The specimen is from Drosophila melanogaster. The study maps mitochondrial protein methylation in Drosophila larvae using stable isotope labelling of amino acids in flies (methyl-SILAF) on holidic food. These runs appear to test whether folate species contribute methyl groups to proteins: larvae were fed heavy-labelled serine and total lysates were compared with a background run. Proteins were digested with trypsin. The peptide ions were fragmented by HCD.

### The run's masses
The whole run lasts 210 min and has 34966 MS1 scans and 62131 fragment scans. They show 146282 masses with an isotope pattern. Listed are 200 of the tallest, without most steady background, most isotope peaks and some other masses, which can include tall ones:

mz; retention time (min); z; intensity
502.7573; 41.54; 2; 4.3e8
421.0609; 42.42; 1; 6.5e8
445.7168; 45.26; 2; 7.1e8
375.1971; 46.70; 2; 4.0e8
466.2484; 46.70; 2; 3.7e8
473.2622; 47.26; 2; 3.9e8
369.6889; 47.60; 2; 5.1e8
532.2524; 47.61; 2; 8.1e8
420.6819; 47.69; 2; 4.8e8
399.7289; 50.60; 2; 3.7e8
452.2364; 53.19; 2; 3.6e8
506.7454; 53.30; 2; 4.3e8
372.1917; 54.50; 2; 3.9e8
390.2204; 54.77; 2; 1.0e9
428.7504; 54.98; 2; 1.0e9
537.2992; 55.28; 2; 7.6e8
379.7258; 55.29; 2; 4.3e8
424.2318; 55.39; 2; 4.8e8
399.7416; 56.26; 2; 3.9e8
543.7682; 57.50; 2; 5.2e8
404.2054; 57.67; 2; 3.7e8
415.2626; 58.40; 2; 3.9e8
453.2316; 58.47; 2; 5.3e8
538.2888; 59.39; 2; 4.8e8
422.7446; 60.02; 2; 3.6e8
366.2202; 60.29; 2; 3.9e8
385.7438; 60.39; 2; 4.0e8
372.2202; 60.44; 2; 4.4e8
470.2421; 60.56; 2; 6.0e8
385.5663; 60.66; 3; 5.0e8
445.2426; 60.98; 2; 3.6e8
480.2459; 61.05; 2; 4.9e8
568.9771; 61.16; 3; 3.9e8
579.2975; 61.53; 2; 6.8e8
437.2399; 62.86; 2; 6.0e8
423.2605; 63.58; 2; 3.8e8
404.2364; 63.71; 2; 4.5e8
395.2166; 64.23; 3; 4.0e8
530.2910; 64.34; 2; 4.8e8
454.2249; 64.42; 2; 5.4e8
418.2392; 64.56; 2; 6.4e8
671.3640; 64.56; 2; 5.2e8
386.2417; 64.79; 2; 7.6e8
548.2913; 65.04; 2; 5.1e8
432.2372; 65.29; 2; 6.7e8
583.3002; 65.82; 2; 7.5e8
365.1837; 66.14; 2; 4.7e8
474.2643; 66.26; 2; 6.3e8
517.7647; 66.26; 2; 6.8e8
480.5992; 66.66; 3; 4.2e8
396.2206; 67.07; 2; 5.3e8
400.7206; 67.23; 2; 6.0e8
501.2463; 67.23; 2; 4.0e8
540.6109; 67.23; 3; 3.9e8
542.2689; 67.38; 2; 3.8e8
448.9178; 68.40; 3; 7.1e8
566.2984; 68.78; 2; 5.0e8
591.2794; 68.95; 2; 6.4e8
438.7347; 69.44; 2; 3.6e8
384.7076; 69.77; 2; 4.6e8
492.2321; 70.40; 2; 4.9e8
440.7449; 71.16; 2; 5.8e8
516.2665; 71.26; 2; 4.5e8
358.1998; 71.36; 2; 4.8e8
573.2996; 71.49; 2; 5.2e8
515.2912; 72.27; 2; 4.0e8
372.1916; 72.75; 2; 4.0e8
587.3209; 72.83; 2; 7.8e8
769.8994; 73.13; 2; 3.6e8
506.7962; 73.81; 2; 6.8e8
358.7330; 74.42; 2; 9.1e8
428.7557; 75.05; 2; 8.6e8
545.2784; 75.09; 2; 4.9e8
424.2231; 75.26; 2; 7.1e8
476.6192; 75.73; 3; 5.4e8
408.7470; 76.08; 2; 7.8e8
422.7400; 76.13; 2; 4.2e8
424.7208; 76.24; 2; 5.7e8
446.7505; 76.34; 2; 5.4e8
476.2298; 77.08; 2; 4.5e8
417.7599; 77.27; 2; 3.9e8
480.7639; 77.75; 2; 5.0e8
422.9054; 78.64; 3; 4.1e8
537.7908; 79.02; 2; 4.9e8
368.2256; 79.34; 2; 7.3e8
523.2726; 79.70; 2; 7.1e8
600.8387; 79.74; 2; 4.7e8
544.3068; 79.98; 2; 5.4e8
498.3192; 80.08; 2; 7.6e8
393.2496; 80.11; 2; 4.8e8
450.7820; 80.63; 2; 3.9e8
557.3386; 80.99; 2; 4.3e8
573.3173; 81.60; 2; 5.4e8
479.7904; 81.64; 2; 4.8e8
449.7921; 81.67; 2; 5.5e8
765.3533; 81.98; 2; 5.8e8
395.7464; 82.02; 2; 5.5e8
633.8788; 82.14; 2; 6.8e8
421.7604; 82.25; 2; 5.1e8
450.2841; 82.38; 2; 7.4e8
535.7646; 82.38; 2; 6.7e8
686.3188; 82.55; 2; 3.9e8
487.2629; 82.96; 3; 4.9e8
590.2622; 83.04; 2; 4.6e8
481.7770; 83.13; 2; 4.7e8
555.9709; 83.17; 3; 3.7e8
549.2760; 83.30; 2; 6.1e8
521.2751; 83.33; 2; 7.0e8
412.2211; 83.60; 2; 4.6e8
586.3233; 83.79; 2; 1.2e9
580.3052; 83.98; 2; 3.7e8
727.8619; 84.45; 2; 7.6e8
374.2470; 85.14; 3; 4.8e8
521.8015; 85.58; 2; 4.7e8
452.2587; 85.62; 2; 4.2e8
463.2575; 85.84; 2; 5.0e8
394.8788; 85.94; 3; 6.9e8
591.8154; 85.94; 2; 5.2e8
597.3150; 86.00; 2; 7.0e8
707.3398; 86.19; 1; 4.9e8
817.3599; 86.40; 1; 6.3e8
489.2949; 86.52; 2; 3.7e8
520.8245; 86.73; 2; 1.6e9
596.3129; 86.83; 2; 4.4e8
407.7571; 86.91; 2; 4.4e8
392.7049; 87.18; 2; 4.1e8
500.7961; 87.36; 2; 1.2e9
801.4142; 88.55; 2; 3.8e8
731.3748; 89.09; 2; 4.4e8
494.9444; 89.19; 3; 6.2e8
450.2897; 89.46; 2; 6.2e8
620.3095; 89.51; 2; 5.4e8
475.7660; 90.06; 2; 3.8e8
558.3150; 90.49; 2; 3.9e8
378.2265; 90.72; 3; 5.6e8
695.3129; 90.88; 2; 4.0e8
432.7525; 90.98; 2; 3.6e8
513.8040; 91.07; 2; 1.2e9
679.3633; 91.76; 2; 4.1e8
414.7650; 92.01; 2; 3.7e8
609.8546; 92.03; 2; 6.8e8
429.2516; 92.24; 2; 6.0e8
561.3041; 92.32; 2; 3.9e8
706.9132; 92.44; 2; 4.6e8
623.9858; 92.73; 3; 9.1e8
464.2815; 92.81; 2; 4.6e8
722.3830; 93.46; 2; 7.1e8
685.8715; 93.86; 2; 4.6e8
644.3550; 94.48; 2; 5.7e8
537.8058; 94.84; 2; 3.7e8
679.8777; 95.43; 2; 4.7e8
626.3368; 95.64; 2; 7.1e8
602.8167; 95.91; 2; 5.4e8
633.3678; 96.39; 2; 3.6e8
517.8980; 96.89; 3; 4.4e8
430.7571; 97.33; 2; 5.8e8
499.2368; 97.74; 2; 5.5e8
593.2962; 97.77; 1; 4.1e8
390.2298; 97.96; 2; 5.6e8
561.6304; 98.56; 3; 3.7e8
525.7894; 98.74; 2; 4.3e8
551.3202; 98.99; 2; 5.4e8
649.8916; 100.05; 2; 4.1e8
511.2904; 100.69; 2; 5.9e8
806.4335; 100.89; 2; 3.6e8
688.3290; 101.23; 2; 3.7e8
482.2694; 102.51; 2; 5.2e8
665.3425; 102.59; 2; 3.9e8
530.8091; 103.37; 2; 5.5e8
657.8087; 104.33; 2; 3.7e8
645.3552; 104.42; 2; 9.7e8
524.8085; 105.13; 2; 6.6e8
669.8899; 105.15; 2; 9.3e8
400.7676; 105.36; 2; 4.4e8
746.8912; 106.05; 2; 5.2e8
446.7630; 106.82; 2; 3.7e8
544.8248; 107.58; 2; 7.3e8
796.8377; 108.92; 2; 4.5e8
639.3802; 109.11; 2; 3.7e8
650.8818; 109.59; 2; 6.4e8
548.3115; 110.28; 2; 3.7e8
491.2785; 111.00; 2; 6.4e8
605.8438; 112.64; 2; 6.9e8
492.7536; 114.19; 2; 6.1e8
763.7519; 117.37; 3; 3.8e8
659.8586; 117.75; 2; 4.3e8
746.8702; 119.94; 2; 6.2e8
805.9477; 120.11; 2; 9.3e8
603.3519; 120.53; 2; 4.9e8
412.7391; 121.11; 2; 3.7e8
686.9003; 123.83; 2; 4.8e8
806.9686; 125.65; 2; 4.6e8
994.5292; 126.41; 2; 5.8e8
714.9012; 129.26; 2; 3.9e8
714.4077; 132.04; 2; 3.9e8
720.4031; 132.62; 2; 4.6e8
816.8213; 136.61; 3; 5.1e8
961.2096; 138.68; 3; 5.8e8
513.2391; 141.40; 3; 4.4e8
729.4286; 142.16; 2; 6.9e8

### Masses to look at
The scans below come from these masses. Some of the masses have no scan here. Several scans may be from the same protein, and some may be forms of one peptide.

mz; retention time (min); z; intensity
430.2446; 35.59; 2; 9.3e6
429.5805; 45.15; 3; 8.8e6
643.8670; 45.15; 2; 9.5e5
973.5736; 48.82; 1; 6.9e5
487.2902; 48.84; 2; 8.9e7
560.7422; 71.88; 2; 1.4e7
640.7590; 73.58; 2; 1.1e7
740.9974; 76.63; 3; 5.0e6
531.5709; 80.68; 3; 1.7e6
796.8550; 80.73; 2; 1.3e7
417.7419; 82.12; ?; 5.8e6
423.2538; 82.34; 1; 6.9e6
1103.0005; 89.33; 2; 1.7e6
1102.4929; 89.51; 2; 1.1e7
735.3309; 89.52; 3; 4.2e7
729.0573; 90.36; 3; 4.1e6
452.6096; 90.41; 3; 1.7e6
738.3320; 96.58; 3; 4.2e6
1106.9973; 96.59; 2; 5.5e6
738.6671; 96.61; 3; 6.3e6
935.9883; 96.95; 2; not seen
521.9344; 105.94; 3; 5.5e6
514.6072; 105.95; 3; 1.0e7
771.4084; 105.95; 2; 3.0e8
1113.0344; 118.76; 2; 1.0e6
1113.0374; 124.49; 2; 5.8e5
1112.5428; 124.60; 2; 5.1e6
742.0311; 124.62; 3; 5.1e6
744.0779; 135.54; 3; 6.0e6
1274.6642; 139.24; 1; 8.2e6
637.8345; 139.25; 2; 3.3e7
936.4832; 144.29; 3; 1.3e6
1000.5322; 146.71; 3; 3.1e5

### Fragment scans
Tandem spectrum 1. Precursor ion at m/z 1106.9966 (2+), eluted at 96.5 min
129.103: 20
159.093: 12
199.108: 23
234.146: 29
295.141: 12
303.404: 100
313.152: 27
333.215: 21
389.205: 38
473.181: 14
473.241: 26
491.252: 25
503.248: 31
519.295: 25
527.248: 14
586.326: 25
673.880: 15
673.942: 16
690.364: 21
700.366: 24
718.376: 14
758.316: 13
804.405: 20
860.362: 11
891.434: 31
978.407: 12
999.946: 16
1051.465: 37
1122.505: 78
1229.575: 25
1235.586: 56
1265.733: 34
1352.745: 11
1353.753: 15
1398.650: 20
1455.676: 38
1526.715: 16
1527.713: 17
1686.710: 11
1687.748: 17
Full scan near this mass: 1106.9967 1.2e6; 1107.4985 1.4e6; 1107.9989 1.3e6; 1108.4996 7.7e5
Peptide candidates:
  VDPTNC(+57.02)AGYLAC(+57.02)SNGNWVSK (99%)
Source protein: Chitin-binding type-2 domain-containing protein (Dmel\CG17826, Q9VTR2)
Fragment ions: 129.103 is y1-H2O+ | 159.093 is immonium W | 199.108 is int PT | 234.146 is y2+ | 295.141 is int PTN-H2O | 313.152 is int PTN | 333.215 is y3+ | 473.181 is int PTNC(+57.02) | 519.295 is y4+ | 527.248 is b5+ | 690.364 is y6+ | 758.316 is b7+ | 804.405 is y7+ | 891.434 is y8+ | 978.407 is b9+ | 999.946 is y18++ | 1051.465 is y9+ | 1122.505 is y10+ | 1235.586 is y11+ | 1398.650 is y12+ | 1455.676 is y13+ | 1526.715 is y14+ | 1527.713 is y14+ 13C

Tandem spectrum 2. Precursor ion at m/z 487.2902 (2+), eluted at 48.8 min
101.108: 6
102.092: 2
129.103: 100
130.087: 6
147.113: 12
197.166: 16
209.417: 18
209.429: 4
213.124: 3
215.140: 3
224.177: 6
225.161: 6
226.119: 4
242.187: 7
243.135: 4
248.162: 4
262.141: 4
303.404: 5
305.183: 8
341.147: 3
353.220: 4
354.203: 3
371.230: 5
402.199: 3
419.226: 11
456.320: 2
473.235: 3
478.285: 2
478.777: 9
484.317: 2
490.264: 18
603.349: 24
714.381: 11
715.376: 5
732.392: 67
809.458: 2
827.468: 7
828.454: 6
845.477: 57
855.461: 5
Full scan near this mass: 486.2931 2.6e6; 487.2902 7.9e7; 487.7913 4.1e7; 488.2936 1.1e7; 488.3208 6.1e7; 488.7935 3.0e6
Peptide candidates:
  KLEIANGTK (99%)
Source protein: Pyruvate carboxylase (Pcb, Q0E9E2)
Fragment ions: 101.108 is a1+ | 129.103 is y1-H2O+ | 130.087 is y1-NH3+ | 147.113 is y1+ | 215.140 is int LE-CO | 224.177 is b2-H2O+ | 225.161 is b2-NH3+ | 242.187 is b2+ | 243.135 is int LE | 248.162 is y2+ | 305.183 is y3+ | 353.220 is b3-H2O+ | 354.203 is b3-NH3+ | 371.230 is b3+ | 402.199 is y4-NH3+ | 419.226 is y4+ | 456.320 is a4+ | 473.235 is y5-NH3+ | 478.285 is parent-H2O++ | 478.777 is parent-NH3++ | 484.317 is b4+ | 490.264 is y5+ | 603.349 is y6+ | 714.381 is y7-H2O+ | 732.392 is y7+ | 809.458 is b8-H2O+ | 827.468 is b8+ | 828.454 is y8-NH3+ | 845.477 is y8+

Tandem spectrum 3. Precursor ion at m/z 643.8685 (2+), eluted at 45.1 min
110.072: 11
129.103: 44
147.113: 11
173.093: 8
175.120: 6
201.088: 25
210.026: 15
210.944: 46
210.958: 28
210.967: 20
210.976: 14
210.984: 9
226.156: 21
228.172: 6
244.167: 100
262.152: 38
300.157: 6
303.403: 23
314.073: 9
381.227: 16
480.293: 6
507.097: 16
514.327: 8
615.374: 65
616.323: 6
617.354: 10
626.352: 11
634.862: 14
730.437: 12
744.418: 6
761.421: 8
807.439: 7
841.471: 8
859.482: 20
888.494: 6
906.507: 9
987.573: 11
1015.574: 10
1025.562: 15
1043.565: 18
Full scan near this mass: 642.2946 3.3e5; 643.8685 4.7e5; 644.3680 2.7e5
Peptide candidates:
  EAVKEIHVHPK (99%)
Source protein: Pyruvate carboxylase (Pcb, Q0E9E2)
Fragment ions: 110.072 is immonium H | 129.103 is y1-H2O+ | 147.113 is y1+ | 173.093 is a2+ | 201.088 is b2+ | 226.156 is y2-H2O+ | 228.172 is int VK | 244.167 is y2+ | 300.157 is b3+ | 381.227 is y3+ | 480.293 is y4+ | 617.354 is y5+ | 634.862 is parent-H2O++ | 730.437 is y6+ | 807.439 is b7+ | 841.471 is y7-H2O+ | 859.482 is y7+ | 888.494 is b8-H2O+ | 906.507 is b8+ | 987.573 is y8+ | 1015.574 is a9+ | 1025.562 is b9-H2O+ | 1043.565 is b9+

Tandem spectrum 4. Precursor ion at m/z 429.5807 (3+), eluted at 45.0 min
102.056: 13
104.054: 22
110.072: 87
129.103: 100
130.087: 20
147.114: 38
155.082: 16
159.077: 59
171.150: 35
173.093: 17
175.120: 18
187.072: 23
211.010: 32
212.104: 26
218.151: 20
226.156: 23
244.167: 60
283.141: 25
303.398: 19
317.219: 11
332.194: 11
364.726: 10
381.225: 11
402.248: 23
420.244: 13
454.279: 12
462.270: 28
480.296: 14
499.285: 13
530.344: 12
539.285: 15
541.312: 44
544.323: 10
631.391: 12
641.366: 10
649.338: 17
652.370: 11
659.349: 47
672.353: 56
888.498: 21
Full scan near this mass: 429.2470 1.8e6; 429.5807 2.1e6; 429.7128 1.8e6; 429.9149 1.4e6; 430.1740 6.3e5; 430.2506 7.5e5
Same neutral mass as scan 3, in a different charge state and at about the same time. Recurring here: scan 3's y1+, y2+, y3+ and y4+.
Peptide candidates:
  EAVKEIHVHPK (90%)
Source protein: Pyruvate carboxylase (Pcb, Q0E9E2)
Fragment ions: 102.056 is a1+ | 110.072 is immonium H | 129.103 is y1-H2O+ | 130.087 is y1-NH3+ | 147.114 is y1+ | 173.093 is a2+ | 226.156 is y2-H2O+ | 244.167 is y2+ | 381.225 is y3+ | 480.296 is y4+ | 539.285 is b5-H2O+ | 652.370 is b6-H2O+ | 888.498 is b8-H2O+
Looks chimeric with: DAMSHGLK [z=2] - 187.072 is b2+ | 317.219 is y3+ | 454.279 is y4+ | 541.312 is y5+ | 672.353 is y6+

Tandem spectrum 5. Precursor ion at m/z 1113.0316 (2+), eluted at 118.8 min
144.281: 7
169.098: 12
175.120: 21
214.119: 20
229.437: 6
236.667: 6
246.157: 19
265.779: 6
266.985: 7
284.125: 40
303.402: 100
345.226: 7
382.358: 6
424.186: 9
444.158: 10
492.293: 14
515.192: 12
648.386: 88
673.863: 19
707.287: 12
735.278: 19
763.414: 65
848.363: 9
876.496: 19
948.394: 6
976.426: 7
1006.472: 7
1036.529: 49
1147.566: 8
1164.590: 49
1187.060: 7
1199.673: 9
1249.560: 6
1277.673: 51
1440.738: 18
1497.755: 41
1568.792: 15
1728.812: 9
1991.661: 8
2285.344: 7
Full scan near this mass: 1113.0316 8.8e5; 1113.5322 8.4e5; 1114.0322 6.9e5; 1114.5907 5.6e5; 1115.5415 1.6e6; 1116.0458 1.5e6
Peptide candidates:
  VNPADC(+57.02)AGYLQC(+57.02)IN(+0.98)GVFVAR (99%)
Source protein: Chitin-binding type-2 domain-containing protein (Dmel\CG17826, Q9VTR2)
Fragment ions: 169.098 is int PA | 175.120 is y1+ | 214.119 is b2+ | 246.157 is y2+ | 284.125 is int PAD | 345.226 is y3+ | 444.158 is int PADC(+57.02) | 492.293 is y4+ | 515.192 is int PADC(+57.02)A | 648.386 is y6+ | 763.414 is y7+ | 876.496 is y8+ | 948.394 is b9+ | 1006.472 is y18++ | 1036.529 is y9+ | 1147.566 is y10-NH3+ | 1164.590 is y10+ | 1277.673 is y11+ | 1440.738 is y12+ | 1497.755 is y13+ | 1568.792 is y14+ | 1728.812 is y15+

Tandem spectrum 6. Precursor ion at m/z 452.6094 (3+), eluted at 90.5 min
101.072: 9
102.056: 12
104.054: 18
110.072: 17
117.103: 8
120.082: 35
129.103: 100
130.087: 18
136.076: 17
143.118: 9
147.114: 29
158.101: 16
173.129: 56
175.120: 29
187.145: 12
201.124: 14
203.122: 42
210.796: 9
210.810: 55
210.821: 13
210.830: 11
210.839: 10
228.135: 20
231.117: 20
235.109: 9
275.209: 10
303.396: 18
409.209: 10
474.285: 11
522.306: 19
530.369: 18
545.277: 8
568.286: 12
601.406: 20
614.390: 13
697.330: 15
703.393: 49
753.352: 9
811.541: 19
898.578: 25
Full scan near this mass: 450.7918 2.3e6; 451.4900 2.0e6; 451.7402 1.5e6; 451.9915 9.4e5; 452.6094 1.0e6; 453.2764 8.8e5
Peptide candidates:
  MVVQSPLAGVVKK (99%)
Source protein: Pyruvate carboxylase (Pcb, Q0E9E2)
Fragment ions: 101.072 is immonium Q | 104.054 is immonium M | 129.103 is y1-H2O+ | 130.087 is y1-NH3+ | 147.114 is y1+ | 203.122 is a2+ | 228.135 is int AGV | 231.117 is b2+ | 275.209 is y2+ | 530.369 is y5+ | 545.277 is b5+ | 601.406 is y6+ | 811.541 is y8+ | 898.578 is y9+

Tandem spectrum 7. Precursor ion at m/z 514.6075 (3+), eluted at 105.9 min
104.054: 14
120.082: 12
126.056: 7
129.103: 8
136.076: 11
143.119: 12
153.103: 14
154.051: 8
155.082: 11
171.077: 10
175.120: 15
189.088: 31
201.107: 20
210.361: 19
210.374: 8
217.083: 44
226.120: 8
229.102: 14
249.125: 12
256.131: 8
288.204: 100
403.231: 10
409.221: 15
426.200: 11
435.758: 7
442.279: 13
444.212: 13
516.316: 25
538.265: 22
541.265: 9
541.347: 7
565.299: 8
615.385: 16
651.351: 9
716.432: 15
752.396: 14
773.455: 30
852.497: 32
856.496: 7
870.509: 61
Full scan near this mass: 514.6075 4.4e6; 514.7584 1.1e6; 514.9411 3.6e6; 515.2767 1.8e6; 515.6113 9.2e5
Peptide candidates:
  SEVGAPMPGTVIDIR (99%)
Source protein: Pyruvate carboxylase (Pcb, Q0E9E2)
Fragment ions: 104.054 is immonium M | 155.082 is int PG | 175.120 is y1+ | 189.088 is a2+ | 201.107 is int PM-CO | 217.083 is b2+ | 226.120 is int GAP | 229.102 is int PM | 256.131 is int PGT | 288.204 is y2+ | 403.231 is y3+ | 426.200 is b5-H2O+ | 435.758 is y8++ | 444.212 is b5+ | 516.316 is y4+ | 541.265 is b6+ | 615.385 is y5+ | 716.432 is y6+ | 773.455 is y7+ | 852.497 is y8-H2O+ | 870.509 is y8+
Looks chimeric with: EFTLEFSR [z=2] - 409.221 is y3+ | 538.265 is y4+ | 651.351 is y5+ | 752.396 is y6+

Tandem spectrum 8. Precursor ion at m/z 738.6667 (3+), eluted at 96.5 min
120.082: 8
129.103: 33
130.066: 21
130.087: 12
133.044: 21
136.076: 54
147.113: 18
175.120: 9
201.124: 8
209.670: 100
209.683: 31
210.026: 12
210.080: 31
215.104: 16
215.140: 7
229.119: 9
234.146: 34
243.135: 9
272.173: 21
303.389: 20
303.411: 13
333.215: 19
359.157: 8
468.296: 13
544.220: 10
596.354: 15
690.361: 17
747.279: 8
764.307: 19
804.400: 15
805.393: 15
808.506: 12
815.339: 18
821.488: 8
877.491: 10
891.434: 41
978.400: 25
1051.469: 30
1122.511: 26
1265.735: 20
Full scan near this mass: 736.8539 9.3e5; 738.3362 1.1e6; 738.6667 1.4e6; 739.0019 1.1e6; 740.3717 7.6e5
Peptide candidates:
  VDPTNC(+57.02)AGYLAC(+57.02)SNGNWVSK with an M+1 precursor (99%)
Source protein: Chitin-binding type-2 domain-containing protein (Dmel\CG17826, Q9VTR2)
Fragment ions: 129.103 is y1-H2O+ | 130.087 is y1-NH3+ | 133.044 is immonium C(cam) | 136.076 is immonium Y | 147.113 is y1+ | 215.104 is b2+ | 234.146 is y2+ | 333.215 is y3+ | 544.220 is int PTNC(+57.02)A | 690.361 is y6+ | 804.400 is y7+ | 815.339 is b8+ | 891.434 is y8+ | 978.400 is b9+ | 1051.469 is y9+ | 1122.511 is y10+

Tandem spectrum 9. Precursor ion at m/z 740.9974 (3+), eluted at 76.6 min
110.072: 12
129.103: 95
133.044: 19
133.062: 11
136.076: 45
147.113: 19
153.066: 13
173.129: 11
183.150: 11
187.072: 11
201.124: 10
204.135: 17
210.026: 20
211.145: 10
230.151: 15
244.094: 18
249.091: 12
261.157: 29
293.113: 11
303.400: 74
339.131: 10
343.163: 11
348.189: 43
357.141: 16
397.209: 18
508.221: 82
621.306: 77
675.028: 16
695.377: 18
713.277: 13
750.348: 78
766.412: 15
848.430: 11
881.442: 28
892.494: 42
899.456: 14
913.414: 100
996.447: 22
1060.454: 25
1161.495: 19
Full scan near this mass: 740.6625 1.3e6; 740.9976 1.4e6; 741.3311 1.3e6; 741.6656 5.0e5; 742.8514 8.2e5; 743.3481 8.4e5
Peptide candidates:
  EGSTKPLADC(+57.02)TM(+15.99)YEIC(+57.02)SGGK with an M+1 precursor (99%)
Source protein: Chitin-binding type-2 domain-containing protein (Dmel\CG17826, Q9VTR2)
Fragment ions: 129.103 is y1-H2O+ | 133.044 is immonium C(cam) | 136.076 is immonium Y | 147.113 is y1+ | 183.150 is int PL-CO | 187.072 is b2+ | 204.135 is y2+ | 211.145 is int PL | 230.151 is int TK | 249.091 is int TM(+15.99) | 261.157 is y3+ | 293.113 is int YE | 348.189 is y4+ | 357.141 is b4-H2O+ | 397.209 is int PLAD | 508.221 is y5+ | 621.306 is y6+ | 695.377 is b7-H2O+ | 750.348 is y7+ | 766.412 is b8-H2O+ | 881.442 is b9-H2O+ | 899.456 is b9+ | 913.414 is y8+ | 996.447 is y9-CH4SO+ | 1060.454 is y9+ | 1161.495 is y10+

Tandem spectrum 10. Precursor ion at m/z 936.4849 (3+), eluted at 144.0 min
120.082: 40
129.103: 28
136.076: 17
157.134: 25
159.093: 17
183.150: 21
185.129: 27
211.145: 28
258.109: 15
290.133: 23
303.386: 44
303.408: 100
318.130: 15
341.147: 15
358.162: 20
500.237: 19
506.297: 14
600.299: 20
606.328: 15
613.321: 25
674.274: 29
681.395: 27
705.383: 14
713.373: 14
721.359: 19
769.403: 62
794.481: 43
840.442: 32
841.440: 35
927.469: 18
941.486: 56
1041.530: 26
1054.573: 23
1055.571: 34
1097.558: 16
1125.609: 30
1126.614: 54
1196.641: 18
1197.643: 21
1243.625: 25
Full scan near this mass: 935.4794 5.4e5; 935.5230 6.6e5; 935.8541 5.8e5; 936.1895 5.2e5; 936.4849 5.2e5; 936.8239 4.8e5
Peptide candidates:
  IAADELITLANELYKDEAIDVTQMK (90%)
Source protein: Methylthioribose-1-phosphate isomerase (CG11334, Q9V9X4)
Fragment ions: 129.103 is y1-H2O+ | 136.076 is immonium Y | 157.134 is a2+ | 185.129 is b2+ | 500.237 is b5+ | 606.328 is y5+ | 613.321 is b6+ | 721.359 is y6+ | 1041.530 is y18++ | 1125.609 is b11+
Looks chimeric with: IKENPLVPLGC(+57.02)LATTAALTAGLYNFR [z=3] - 769.403 is y6+ | 794.481 is b7+ | 840.442 is y7+ | 941.486 is y8+ | 1054.573 is y9+ | 1196.641 is y11+

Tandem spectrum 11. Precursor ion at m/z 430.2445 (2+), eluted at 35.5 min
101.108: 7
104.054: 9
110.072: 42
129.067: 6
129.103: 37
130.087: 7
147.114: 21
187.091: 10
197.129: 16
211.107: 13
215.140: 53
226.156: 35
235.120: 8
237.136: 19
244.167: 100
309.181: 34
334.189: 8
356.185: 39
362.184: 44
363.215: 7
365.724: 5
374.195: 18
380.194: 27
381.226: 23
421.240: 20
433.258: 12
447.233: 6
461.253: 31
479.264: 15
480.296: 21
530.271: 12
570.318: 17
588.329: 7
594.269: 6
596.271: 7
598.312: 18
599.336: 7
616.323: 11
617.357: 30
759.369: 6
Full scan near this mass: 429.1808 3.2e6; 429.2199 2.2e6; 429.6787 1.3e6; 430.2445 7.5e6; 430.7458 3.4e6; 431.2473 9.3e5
Against scan 4, this peptide measures about 427.25 Da lighter. The peaks in common include scan 4's y1+, y2+, y3+ and y4+.
Peptide candidates:
  EIHVHPK (99%)
Source protein: Pyruvate carboxylase (Pcb, Q0E9E2)
Fragment ions: 101.108 is immonium K | 110.072 is immonium H | 129.103 is y1-H2O+ | 130.087 is y1-NH3+ | 147.114 is y1+ | 215.140 is a2+ | 226.156 is y2-H2O+ | 235.120 is int HP | 237.136 is int HV | 244.167 is y2+ | 309.181 is y5++ | 334.189 is int VHP | 362.184 is b3-H2O+ | 363.215 is y3-H2O+ | 365.724 is y6++ | 374.195 is int HVH | 380.194 is b3+ | 381.226 is y3+ | 421.240 is parent-H2O++ | 461.253 is b4-H2O+ | 479.264 is b4+ | 480.296 is y4+ | 588.329 is a5+ | 598.312 is b5-H2O+ | 616.323 is b5+ | 617.357 is y5+

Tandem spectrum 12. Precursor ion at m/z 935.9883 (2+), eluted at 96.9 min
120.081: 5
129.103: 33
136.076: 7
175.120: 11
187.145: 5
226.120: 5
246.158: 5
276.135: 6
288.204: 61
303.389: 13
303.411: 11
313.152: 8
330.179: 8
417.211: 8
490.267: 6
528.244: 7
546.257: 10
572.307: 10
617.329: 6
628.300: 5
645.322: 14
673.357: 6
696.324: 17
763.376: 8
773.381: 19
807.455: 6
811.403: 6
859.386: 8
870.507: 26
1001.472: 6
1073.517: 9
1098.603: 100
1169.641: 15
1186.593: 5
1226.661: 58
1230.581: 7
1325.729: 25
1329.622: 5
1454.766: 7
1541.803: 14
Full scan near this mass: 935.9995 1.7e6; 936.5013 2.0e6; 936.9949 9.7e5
Relative to scan 7, this peptide measures about 329.16 Da heavier. Recurring here: that scan's y1+, y2+ and y8+. Moved by the same mass: scan 7's b2+ to 546.257 (b5+ here), b5+ to 773.381 (b8+ here).
Peptide candidates:
  SNKSEVGAPMPGTVIDIR (90%)
Source protein: Pyruvate carboxylase (Pcb, Q0E9E2)
Fragment ions: 175.120 is y1+ | 226.120 is int GAP | 288.204 is y2+ | 313.152 is b3-NH3+ | 330.179 is b3+ | 417.211 is b4+ | 528.244 is b5-H2O+ | 546.257 is b5+ | 617.329 is a6+ | 628.300 is b6-NH3+ | 645.322 is b6+ | 773.381 is b8+ | 870.507 is y8+ | 1001.472 is b10+ | 1098.603 is y10+ | 1169.641 is y11+ | 1226.661 is y12+ | 1325.729 is y13+ | 1454.766 is y14+ | 1541.803 is y15+

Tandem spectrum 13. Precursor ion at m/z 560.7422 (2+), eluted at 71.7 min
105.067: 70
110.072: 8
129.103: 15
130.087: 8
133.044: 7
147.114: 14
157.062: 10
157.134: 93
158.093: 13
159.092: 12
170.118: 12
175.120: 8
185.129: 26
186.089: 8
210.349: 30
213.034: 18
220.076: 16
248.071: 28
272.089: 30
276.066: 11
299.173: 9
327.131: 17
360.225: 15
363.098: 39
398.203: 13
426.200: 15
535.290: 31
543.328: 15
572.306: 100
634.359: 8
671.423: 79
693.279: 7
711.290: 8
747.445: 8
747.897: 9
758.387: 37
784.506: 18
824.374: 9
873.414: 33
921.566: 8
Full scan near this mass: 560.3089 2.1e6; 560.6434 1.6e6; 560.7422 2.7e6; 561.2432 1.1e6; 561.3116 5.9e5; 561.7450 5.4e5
Peptide candidates:
  SC(+57.02)DWPDNVK (99%)
Source protein: Chitin-binding type-2 domain-containing protein (Dmel\CG17826, Q9VTR2)
Fragment ions: 129.103 is y1-H2O+ | 130.087 is y1-NH3+ | 133.044 is immonium C(cam) | 147.114 is y1+ | 159.092 is immonium W | 220.076 is a2+ | 248.071 is b2+ | 327.131 is int PDN | 360.225 is y3+ | 363.098 is b3+ | 426.200 is int PDNV | 572.306 is y5+ | 758.387 is y6+ | 873.414 is y7+

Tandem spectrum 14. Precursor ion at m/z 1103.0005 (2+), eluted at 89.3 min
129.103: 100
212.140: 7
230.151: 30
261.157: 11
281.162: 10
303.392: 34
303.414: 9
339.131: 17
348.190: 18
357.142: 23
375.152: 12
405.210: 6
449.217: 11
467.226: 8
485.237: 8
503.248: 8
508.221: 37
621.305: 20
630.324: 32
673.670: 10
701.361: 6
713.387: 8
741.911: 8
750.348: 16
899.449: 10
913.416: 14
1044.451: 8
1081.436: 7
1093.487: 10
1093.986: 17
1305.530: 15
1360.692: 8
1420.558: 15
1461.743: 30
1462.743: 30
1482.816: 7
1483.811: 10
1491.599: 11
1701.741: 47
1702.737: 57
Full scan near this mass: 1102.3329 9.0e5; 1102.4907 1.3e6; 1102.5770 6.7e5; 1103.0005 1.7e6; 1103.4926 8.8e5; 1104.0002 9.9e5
Peptide candidates:
  EGSTKPLADC(+57.02)TMYEIC(+57.02)SGGK with an M+1 precursor (99%)
Source protein: Chitin-binding type-2 domain-containing protein (Dmel\CG17826, Q9VTR2)
Fragment ions: 129.103 is y1-H2O+ | 212.140 is int TK-H2O | 230.151 is int TK | 261.157 is y3+ | 348.190 is y4+ | 357.142 is b4-H2O+ | 375.152 is b4+ | 485.237 is b5-H2O+ | 503.248 is b5+ | 508.221 is y5+ | 621.305 is y6+ | 713.387 is b7+ | 750.348 is y7+ | 899.449 is b9+ | 913.416 is y8+ | 1044.451 is y9+ | 1093.487 is parent-H2O++ | 1093.986 is parent-NH3++ | 1305.530 is y11+ | 1420.558 is y12+ | 1491.599 is y13+ | 1701.741 is y15+ | 1702.737 is y15+ 13C

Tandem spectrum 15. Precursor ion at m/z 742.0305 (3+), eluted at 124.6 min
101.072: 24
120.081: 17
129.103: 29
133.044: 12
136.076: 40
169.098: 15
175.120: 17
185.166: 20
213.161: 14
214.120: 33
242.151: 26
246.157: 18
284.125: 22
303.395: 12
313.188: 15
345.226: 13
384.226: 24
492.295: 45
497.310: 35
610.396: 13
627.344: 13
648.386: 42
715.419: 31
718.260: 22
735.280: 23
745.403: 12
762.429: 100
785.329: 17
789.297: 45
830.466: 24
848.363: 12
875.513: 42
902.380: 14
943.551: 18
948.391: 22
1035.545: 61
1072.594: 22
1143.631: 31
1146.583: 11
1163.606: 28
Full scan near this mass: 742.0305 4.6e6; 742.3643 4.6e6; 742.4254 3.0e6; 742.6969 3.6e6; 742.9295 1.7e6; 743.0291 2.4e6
Compared with scan 5, this peptide measures about 0.98 Da lighter. The peaks in common include that scan's b2+, b9+, y1+, y2+, y3+, y4+ and y6+. Moved by the same mass: that scan's y7+ to 762.429, y8+ to 875.513, y9+ to 1035.545, y10+ to 1163.606.
Peptide candidates:
  VNPADC(+57.02)AGYLQC(+57.02)INGVFVAR (99%)
Source protein: Chitin-binding type-2 domain-containing protein (Dmel\CG17826, Q9VTR2)
Fragment ions: 101.072 is immonium Q | 120.081 is immonium F | 133.044 is immonium C(cam) | 136.076 is immonium Y | 169.098 is int PA | 175.120 is y1+ | 214.120 is b2+ | 242.151 is int LQ | 246.157 is y2+ | 284.125 is int PAD | 345.226 is y3+ | 384.226 is int INGV | 492.295 is y4+ | 648.386 is y6+ | 745.403 is y7-NH3+ | 762.429 is y7+ | 785.329 is b8+ | 875.513 is y8+ | 948.391 is b9+ | 1035.545 is y9+ | 1146.583 is y10-NH3+ | 1163.606 is y10+
Looks chimeric with: VLQAELNVEDIIK [z=2] - 213.161 is b2+ | 830.466 is y7+ | 943.551 is y8+ | 1072.594 is y9+ | 1143.631 is y10+

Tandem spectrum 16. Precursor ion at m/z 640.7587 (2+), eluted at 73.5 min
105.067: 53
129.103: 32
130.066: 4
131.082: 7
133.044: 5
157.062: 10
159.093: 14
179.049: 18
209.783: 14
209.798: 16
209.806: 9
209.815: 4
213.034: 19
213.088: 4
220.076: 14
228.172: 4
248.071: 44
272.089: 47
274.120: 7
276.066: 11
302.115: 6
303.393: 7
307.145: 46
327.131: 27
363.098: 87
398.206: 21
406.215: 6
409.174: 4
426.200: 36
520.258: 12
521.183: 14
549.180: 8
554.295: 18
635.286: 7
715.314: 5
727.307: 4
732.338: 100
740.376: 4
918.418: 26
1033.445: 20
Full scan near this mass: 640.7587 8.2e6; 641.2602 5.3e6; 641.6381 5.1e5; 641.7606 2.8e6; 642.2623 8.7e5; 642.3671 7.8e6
Compared with scan 13, the neutral mass is about 160.03 Da heavier. The peaks in common include scan 13's b2+ and b3+. Moved by the same mass: scan 13's y1+ to 307.145 (y2+ here), y3+ to 520.258 (y4+ here), y5+ to 732.338 (y6+ here), y6+ to 918.418 (y7+ here), y7+ to 1033.445 (y8+ here).
Peptide candidates:
  SC(+57.02)DWPDNVKC(+57.02) (99%)
Source protein: Chitin-binding type-2 domain-containing protein (Dmel\CG17826, Q9VTR2)
Fragment ions: 133.044 is immonium C(cam) | 159.093 is immonium W | 179.049 is y1+ | 213.088 is int PD | 220.076 is a2+ | 228.172 is int VK | 248.071 is b2+ | 274.120 is int DW-CO | 276.066 is int C(+57.02)D | 302.115 is int DW | 307.145 is y2+ | 327.131 is int PDN | 363.098 is b3+ | 406.215 is y3+ | 426.200 is int PDNV | 520.258 is y4+ | 521.183 is a4+ | 549.180 is b4+ | 554.295 is int PDNVK | 635.286 is y5+ | 715.314 is y6-NH3+ | 732.338 is y6+ | 918.418 is y7+ | 1033.445 is y8+

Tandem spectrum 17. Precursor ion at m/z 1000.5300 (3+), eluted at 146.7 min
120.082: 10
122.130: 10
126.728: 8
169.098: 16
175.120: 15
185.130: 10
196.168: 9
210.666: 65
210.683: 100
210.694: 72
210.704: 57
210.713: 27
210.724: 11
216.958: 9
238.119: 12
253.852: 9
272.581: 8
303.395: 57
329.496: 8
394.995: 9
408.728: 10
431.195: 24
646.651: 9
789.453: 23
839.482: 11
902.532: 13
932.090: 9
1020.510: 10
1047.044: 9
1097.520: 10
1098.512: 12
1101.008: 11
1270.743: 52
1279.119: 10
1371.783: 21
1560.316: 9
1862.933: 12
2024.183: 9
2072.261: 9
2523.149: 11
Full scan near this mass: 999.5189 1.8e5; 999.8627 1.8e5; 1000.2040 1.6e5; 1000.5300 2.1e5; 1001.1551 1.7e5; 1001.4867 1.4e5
Peptide candidates:
  IAAPGINC(+57.02)WNPAFDVTPASLITGIITER with an M+2 precursor (85%)
Source protein: Methylthioribose-1-phosphate isomerase (CG11334, Q9V9X4)
Fragment ions: 120.082 is immonium F | 175.120 is y1+ | 185.130 is b2+ | 789.453 is y7+ | 902.532 is y8+ | 1097.520 is b10+ | 1270.743 is y12+ | 1371.783 is y13+

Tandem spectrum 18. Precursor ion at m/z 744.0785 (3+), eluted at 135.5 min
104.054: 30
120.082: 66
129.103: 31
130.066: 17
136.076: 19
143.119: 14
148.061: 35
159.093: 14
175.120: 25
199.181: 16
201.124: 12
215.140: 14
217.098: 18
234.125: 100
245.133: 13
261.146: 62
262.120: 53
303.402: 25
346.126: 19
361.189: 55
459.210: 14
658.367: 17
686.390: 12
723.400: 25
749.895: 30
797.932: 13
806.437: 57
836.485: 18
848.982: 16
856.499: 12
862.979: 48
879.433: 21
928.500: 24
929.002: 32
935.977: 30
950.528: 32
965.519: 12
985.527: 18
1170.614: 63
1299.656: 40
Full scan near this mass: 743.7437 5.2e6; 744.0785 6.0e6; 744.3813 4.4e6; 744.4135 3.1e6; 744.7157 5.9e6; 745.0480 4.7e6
Peptide candidates:
  KLEIANGTKLEGEDLIMIIE with an M+1 precursor (90%)
Source protein: Pyruvate carboxylase (Pcb, Q0E9E2)
Fragment ions: 104.054 is immonium M | 148.061 is y1+ | 261.146 is y2+ | 749.895 is b14++ | 806.437 is b15++ | 862.979 is b16++ | 928.500 is b17++ | 929.002 is b17++ 13C

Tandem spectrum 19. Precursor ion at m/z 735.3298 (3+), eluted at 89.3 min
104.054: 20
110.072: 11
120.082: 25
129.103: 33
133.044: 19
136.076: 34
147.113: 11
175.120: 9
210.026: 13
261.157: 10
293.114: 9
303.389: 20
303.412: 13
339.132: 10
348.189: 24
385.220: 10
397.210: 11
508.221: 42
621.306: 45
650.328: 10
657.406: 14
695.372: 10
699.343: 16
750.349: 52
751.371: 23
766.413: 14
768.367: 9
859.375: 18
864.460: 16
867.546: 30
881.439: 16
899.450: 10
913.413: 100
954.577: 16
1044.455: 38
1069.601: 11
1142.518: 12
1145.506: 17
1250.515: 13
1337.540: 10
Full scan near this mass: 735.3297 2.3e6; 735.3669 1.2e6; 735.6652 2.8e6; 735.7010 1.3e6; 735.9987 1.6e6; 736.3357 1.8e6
Peptide candidates:
  EGSTKPLADC(+57.02)TMYEIC(+57.02)SGGK (99%)
Source protein: Chitin-binding type-2 domain-containing protein (Dmel\CG17826, Q9VTR2)
Fragment ions: 104.054 is immonium M | 129.103 is y1-H2O+ | 133.044 is immonium C(cam) | 136.076 is immonium Y | 147.113 is y1+ | 261.157 is y3+ | 293.114 is int YE | 348.189 is y4+ | 397.210 is int PLAD | 508.221 is y5+ | 621.306 is y6+ | 695.372 is b7-H2O+ | 750.349 is y7+ | 766.413 is b8-H2O+ | 881.439 is b9-H2O+ | 899.450 is b9+ | 913.413 is y8+ | 1044.455 is y9+ | 1142.518 is b11-H2O+ | 1145.506 is y10+

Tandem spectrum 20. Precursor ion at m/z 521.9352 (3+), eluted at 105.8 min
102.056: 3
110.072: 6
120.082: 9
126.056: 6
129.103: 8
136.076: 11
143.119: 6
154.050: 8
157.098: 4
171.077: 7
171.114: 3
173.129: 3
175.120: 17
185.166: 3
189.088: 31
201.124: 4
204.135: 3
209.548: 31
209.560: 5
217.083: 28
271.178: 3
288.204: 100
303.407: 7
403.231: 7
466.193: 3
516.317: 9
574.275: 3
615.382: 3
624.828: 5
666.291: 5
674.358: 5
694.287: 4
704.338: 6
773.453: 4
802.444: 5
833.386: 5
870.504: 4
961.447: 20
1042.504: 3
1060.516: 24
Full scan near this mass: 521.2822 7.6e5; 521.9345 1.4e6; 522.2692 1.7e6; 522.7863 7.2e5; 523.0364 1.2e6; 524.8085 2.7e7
Peptide candidates: unassigned

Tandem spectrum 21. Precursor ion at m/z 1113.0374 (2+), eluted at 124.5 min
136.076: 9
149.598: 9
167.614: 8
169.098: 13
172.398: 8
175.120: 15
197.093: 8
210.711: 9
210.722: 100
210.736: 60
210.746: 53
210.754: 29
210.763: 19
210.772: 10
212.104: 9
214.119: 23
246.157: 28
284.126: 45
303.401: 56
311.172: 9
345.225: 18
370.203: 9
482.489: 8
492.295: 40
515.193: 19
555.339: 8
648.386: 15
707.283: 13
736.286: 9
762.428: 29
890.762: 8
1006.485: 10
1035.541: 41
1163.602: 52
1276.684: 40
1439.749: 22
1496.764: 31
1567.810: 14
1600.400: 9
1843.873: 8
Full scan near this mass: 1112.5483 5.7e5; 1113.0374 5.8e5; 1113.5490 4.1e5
Peptide candidates:
  VNPADC(+57.02)AGYLQC(+57.02)INGVFVAR with an M+1 precursor (98%)
Source protein: Chitin-binding type-2 domain-containing protein (Dmel\CG17826, Q9VTR2)
Fragment ions: 136.076 is immonium Y | 169.098 is int PA | 175.120 is y1+ | 197.093 is b2-NH3+ | 212.104 is int NP | 214.119 is b2+ | 246.157 is y2+ | 284.126 is int PAD | 311.172 is b3+ | 345.225 is y3+ | 492.295 is y4+ | 515.193 is int PADC(+57.02)A | 648.386 is y6+ | 762.428 is y7+ | 1035.541 is y9+ | 1163.602 is y10+ | 1276.684 is y11+ | 1439.749 is y12+ | 1496.764 is y13+ | 1567.810 is y14+

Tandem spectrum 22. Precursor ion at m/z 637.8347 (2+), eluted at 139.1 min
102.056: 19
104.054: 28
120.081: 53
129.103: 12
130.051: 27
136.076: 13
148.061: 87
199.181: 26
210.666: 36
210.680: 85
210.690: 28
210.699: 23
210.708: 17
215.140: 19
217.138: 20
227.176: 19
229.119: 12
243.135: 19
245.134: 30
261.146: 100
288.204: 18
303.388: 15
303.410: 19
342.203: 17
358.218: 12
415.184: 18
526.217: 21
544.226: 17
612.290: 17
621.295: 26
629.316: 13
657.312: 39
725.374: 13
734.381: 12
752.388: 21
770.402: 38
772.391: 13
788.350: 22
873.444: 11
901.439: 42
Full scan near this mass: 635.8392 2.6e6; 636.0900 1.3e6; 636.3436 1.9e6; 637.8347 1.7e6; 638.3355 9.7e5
Peptide candidates:
  LEGEDLIMIIE (99%)
Source protein: Pyruvate carboxylase (Pcb, Q0E9E2)
Fragment ions: 102.056 is immonium E | 104.054 is immonium M | 130.051 is y1-H2O+ | 148.061 is y1+ | 199.181 is int LI-CO | 215.140 is a2+ | 217.138 is int IM-CO | 227.176 is int LI | 229.119 is int DL | 243.135 is b2+ | 245.134 is int IM | 261.146 is y2+ | 342.203 is int DLI | 358.218 is int LIM | 415.184 is int GEDL | 526.217 is b5-H2O+ | 544.226 is b5+ | 629.316 is parent-NH3++ | 657.312 is b6+ | 752.388 is b7-H2O+ | 770.402 is b7+ | 873.444 is a8+ | 901.439 is b8+

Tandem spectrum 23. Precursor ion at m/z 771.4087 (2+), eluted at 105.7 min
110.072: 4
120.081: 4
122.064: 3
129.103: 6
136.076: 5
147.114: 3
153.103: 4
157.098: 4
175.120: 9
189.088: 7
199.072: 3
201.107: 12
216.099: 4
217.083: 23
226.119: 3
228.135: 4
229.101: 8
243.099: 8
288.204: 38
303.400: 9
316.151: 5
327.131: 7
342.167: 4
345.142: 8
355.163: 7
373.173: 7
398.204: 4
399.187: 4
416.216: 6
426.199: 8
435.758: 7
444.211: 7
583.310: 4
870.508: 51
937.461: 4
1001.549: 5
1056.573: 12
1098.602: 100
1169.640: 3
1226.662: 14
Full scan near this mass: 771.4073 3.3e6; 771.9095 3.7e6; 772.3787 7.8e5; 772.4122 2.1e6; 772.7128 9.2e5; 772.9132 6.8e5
The same neutral mass as scan 7, in a different charge state and at about the same time. Recurring here: scan 7's b2+, b5+, y1+, y2+, y8+ and y8++.
Peptide candidates:
  SEVGAPMPGTVIDIR (99%)
Source protein: Pyruvate carboxylase (Pcb, Q0E9E2)
Fragment ions: 129.103 is int VG-CO | 157.098 is int VG | 175.120 is y1+ | 189.088 is a2+ | 199.072 is b2-H2O+ | 201.107 is int PM-CO | 217.083 is b2+ | 226.119 is int GAP | 228.135 is int VGA | 229.101 is int PM | 288.204 is y2+ | 316.151 is b3+ | 355.163 is b4-H2O+ | 373.173 is b4+ | 416.216 is a5+ | 426.199 is b5-H2O+ | 435.758 is y8++ | 444.211 is b5+ | 583.310 is int PGTVID | 870.508 is y8+ | 1001.549 is y9+ | 1098.602 is y10+ | 1169.640 is y11+ | 1226.662 is y12+

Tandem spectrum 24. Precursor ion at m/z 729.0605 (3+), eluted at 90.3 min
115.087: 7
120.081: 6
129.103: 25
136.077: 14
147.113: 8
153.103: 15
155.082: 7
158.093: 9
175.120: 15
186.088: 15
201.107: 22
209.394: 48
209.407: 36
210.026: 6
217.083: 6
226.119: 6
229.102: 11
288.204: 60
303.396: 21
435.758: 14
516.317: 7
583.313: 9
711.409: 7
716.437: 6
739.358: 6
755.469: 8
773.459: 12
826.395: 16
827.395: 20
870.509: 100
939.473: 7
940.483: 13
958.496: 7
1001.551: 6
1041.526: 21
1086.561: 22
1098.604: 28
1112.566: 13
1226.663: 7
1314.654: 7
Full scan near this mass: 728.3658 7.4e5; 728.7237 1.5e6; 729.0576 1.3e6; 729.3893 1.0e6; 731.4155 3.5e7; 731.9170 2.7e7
Peptide candidates:
  ANKSNKSEVGAPMPGTVIDIR with an M+1 precursor (99%)
Source protein: Pyruvate carboxylase (Pcb, Q0E9E2)
Fragment ions: 155.082 is int PG | 158.093 is a2+ | 175.120 is y1+ | 186.088 is b2+ | 201.107 is int PM-CO | 217.083 is int SE | 226.119 is int GAP | 229.102 is int PM | 288.204 is y2+ | 435.758 is y8++ | 516.317 is y4+ | 583.313 is int PGTVID | 716.437 is y6+ | 773.459 is y7+ | 870.509 is y8+ | 940.483 is b9-H2O+ | 958.496 is b9+ | 1001.551 is y9+ | 1086.561 is b11+ | 1098.604 is y10+ | 1226.663 is y12+ | 1314.654 is b13+

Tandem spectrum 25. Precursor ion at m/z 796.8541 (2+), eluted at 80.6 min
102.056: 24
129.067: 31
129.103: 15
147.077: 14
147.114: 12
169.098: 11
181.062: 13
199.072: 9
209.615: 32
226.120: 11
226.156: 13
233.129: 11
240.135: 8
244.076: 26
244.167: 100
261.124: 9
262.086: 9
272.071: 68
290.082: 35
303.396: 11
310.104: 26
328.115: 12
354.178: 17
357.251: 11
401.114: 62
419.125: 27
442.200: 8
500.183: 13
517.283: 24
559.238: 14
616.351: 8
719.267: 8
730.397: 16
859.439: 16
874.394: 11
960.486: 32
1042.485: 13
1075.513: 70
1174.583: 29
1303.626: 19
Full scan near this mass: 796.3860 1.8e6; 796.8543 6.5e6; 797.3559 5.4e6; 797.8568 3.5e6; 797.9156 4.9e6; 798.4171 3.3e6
Peptide candidates:
  EC(+57.02)EVDTENVC(+57.02)IPK (99%)
Source protein: Chitin-binding type-2 domain-containing protein (Dmel\CG17826, Q9VTR2)
Fragment ions: 102.056 is a1+ | 129.103 is y1-H2O+ | 147.114 is y1+ | 226.156 is y2-H2O+ | 244.167 is y2+ | 262.086 is a2+ | 272.071 is b2-H2O+ | 290.082 is b2+ | 357.251 is y3+ | 401.114 is b3-H2O+ | 419.125 is b3+ | 500.183 is b4-H2O+ | 517.283 is y4+ | 616.351 is y5+ | 730.397 is y6+ | 859.439 is y7+ | 960.486 is y8+ | 1075.513 is y9+ | 1174.583 is y10+ | 1303.626 is y11+

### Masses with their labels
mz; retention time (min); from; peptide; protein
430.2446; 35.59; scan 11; EIHVHPK; Pcb
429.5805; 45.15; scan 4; EAVKEIHVHPK; Pcb
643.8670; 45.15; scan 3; EAVKEIHVHPK; Pcb
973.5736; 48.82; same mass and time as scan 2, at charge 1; KLEIANGTK; Pcb
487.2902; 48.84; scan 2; KLEIANGTK; Pcb
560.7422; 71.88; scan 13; SC(+57.02)DWPDNVK; Chitin-binding type-2 domain-containing protein (Q9VTR2)
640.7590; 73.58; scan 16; SC(+57.02)DWPDNVKC(+57.02); Chitin-binding type-2 domain-containing protein (Q9VTR2)
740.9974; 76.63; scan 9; EGSTKPLADC(+57.02)TM(+15.99)YEIC(+57.02)SGGK with an M+1 precursor; Chitin-binding type-2 domain-containing protein (Q9VTR2)
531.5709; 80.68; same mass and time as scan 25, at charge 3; EC(+57.02)EVDTENVC(+57.02)IPK; Chitin-binding type-2 domain-containing protein (Q9VTR2)
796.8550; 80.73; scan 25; EC(+57.02)EVDTENVC(+57.02)IPK; Chitin-binding type-2 domain-containing protein (Q9VTR2)
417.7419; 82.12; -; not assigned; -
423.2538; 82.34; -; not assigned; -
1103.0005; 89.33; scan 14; EGSTKPLADC(+57.02)TMYEIC(+57.02)SGGK with an M+1 precursor; Chitin-binding type-2 domain-containing protein (Q9VTR2)
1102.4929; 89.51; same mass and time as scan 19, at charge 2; EGSTKPLADC(+57.02)TMYEIC(+57.02)SGGK; Chitin-binding type-2 domain-containing protein (Q9VTR2)
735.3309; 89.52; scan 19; EGSTKPLADC(+57.02)TMYEIC(+57.02)SGGK; Chitin-binding type-2 domain-containing protein (Q9VTR2)
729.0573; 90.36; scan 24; ANKSNKSEVGAPMPGTVIDIR with an M+1 precursor; Pcb
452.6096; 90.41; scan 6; MVVQSPLAGVVKK; Pcb
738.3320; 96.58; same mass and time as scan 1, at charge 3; VDPTNC(+57.02)AGYLAC(+57.02)SNGNWVSK; Chitin-binding type-2 domain-containing protein (Q9VTR2)
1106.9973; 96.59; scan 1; VDPTNC(+57.02)AGYLAC(+57.02)SNGNWVSK; Chitin-binding type-2 domain-containing protein (Q9VTR2)
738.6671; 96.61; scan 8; VDPTNC(+57.02)AGYLAC(+57.02)SNGNWVSK with an M+1 precursor; Chitin-binding type-2 domain-containing protein (Q9VTR2)
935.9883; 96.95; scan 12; SNKSEVGAPMPGTVIDIR; Pcb
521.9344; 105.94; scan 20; not assigned; -
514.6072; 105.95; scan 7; SEVGAPMPGTVIDIR; Pcb
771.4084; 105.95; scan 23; SEVGAPMPGTVIDIR; Pcb
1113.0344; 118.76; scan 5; VNPADC(+57.02)AGYLQC(+57.02)IN(+0.98)GVFVAR; Chitin-binding type-2 domain-containing protein (Q9VTR2)
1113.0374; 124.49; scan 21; VNPADC(+57.02)AGYLQC(+57.02)INGVFVAR with an M+1 precursor; Chitin-binding type-2 domain-containing protein (Q9VTR2)
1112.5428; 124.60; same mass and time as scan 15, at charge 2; VNPADC(+57.02)AGYLQC(+57.02)INGVFVAR; Chitin-binding type-2 domain-containing protein (Q9VTR2)
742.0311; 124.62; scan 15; VNPADC(+57.02)AGYLQC(+57.02)INGVFVAR; Chitin-binding type-2 domain-containing protein (Q9VTR2)
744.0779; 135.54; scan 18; KLEIANGTKLEGEDLIMIIE with an M+1 precursor; Pcb
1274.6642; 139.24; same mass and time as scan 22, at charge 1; LEGEDLIMIIE; Pcb
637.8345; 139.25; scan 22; LEGEDLIMIIE; Pcb
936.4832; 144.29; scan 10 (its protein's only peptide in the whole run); IAADELITLANELYKDEAIDVTQMK; CG11334 (rests on one peptide)
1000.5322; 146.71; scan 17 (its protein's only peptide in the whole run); IAAPGINC(+57.02)WNPAFDVTPASLITGIITER with an M+2 precursor; CG11334 (rests on one peptide)

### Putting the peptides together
- Scans 1, 5, 8, 9, 13, 14, 15, 16, 19, 21 and 25: 6 peptides of Chitin-binding type-2 domain-containing protein (Dmel\CG17826, Q9VTR2). These scans cover residues 145-164, 192-211, 569-588, 602-614 and 742-751 of its 751 residues.
- Scans 2, 3, 4, 6, 7, 11, 12, 18, 22, 23 and 24: 9 peptides of Pyruvate carboxylase (Pcb, Q0E9E2). These scans cover residues 1112-1143 and 1166-1197 of its 1197 residues.
- Scans 10 and 17: 2 peptides of Methylthioribose-1-phosphate isomerase (CG11334, Q9V9X4). These scans cover residues 97-121 and 319-346 of its 364 residues.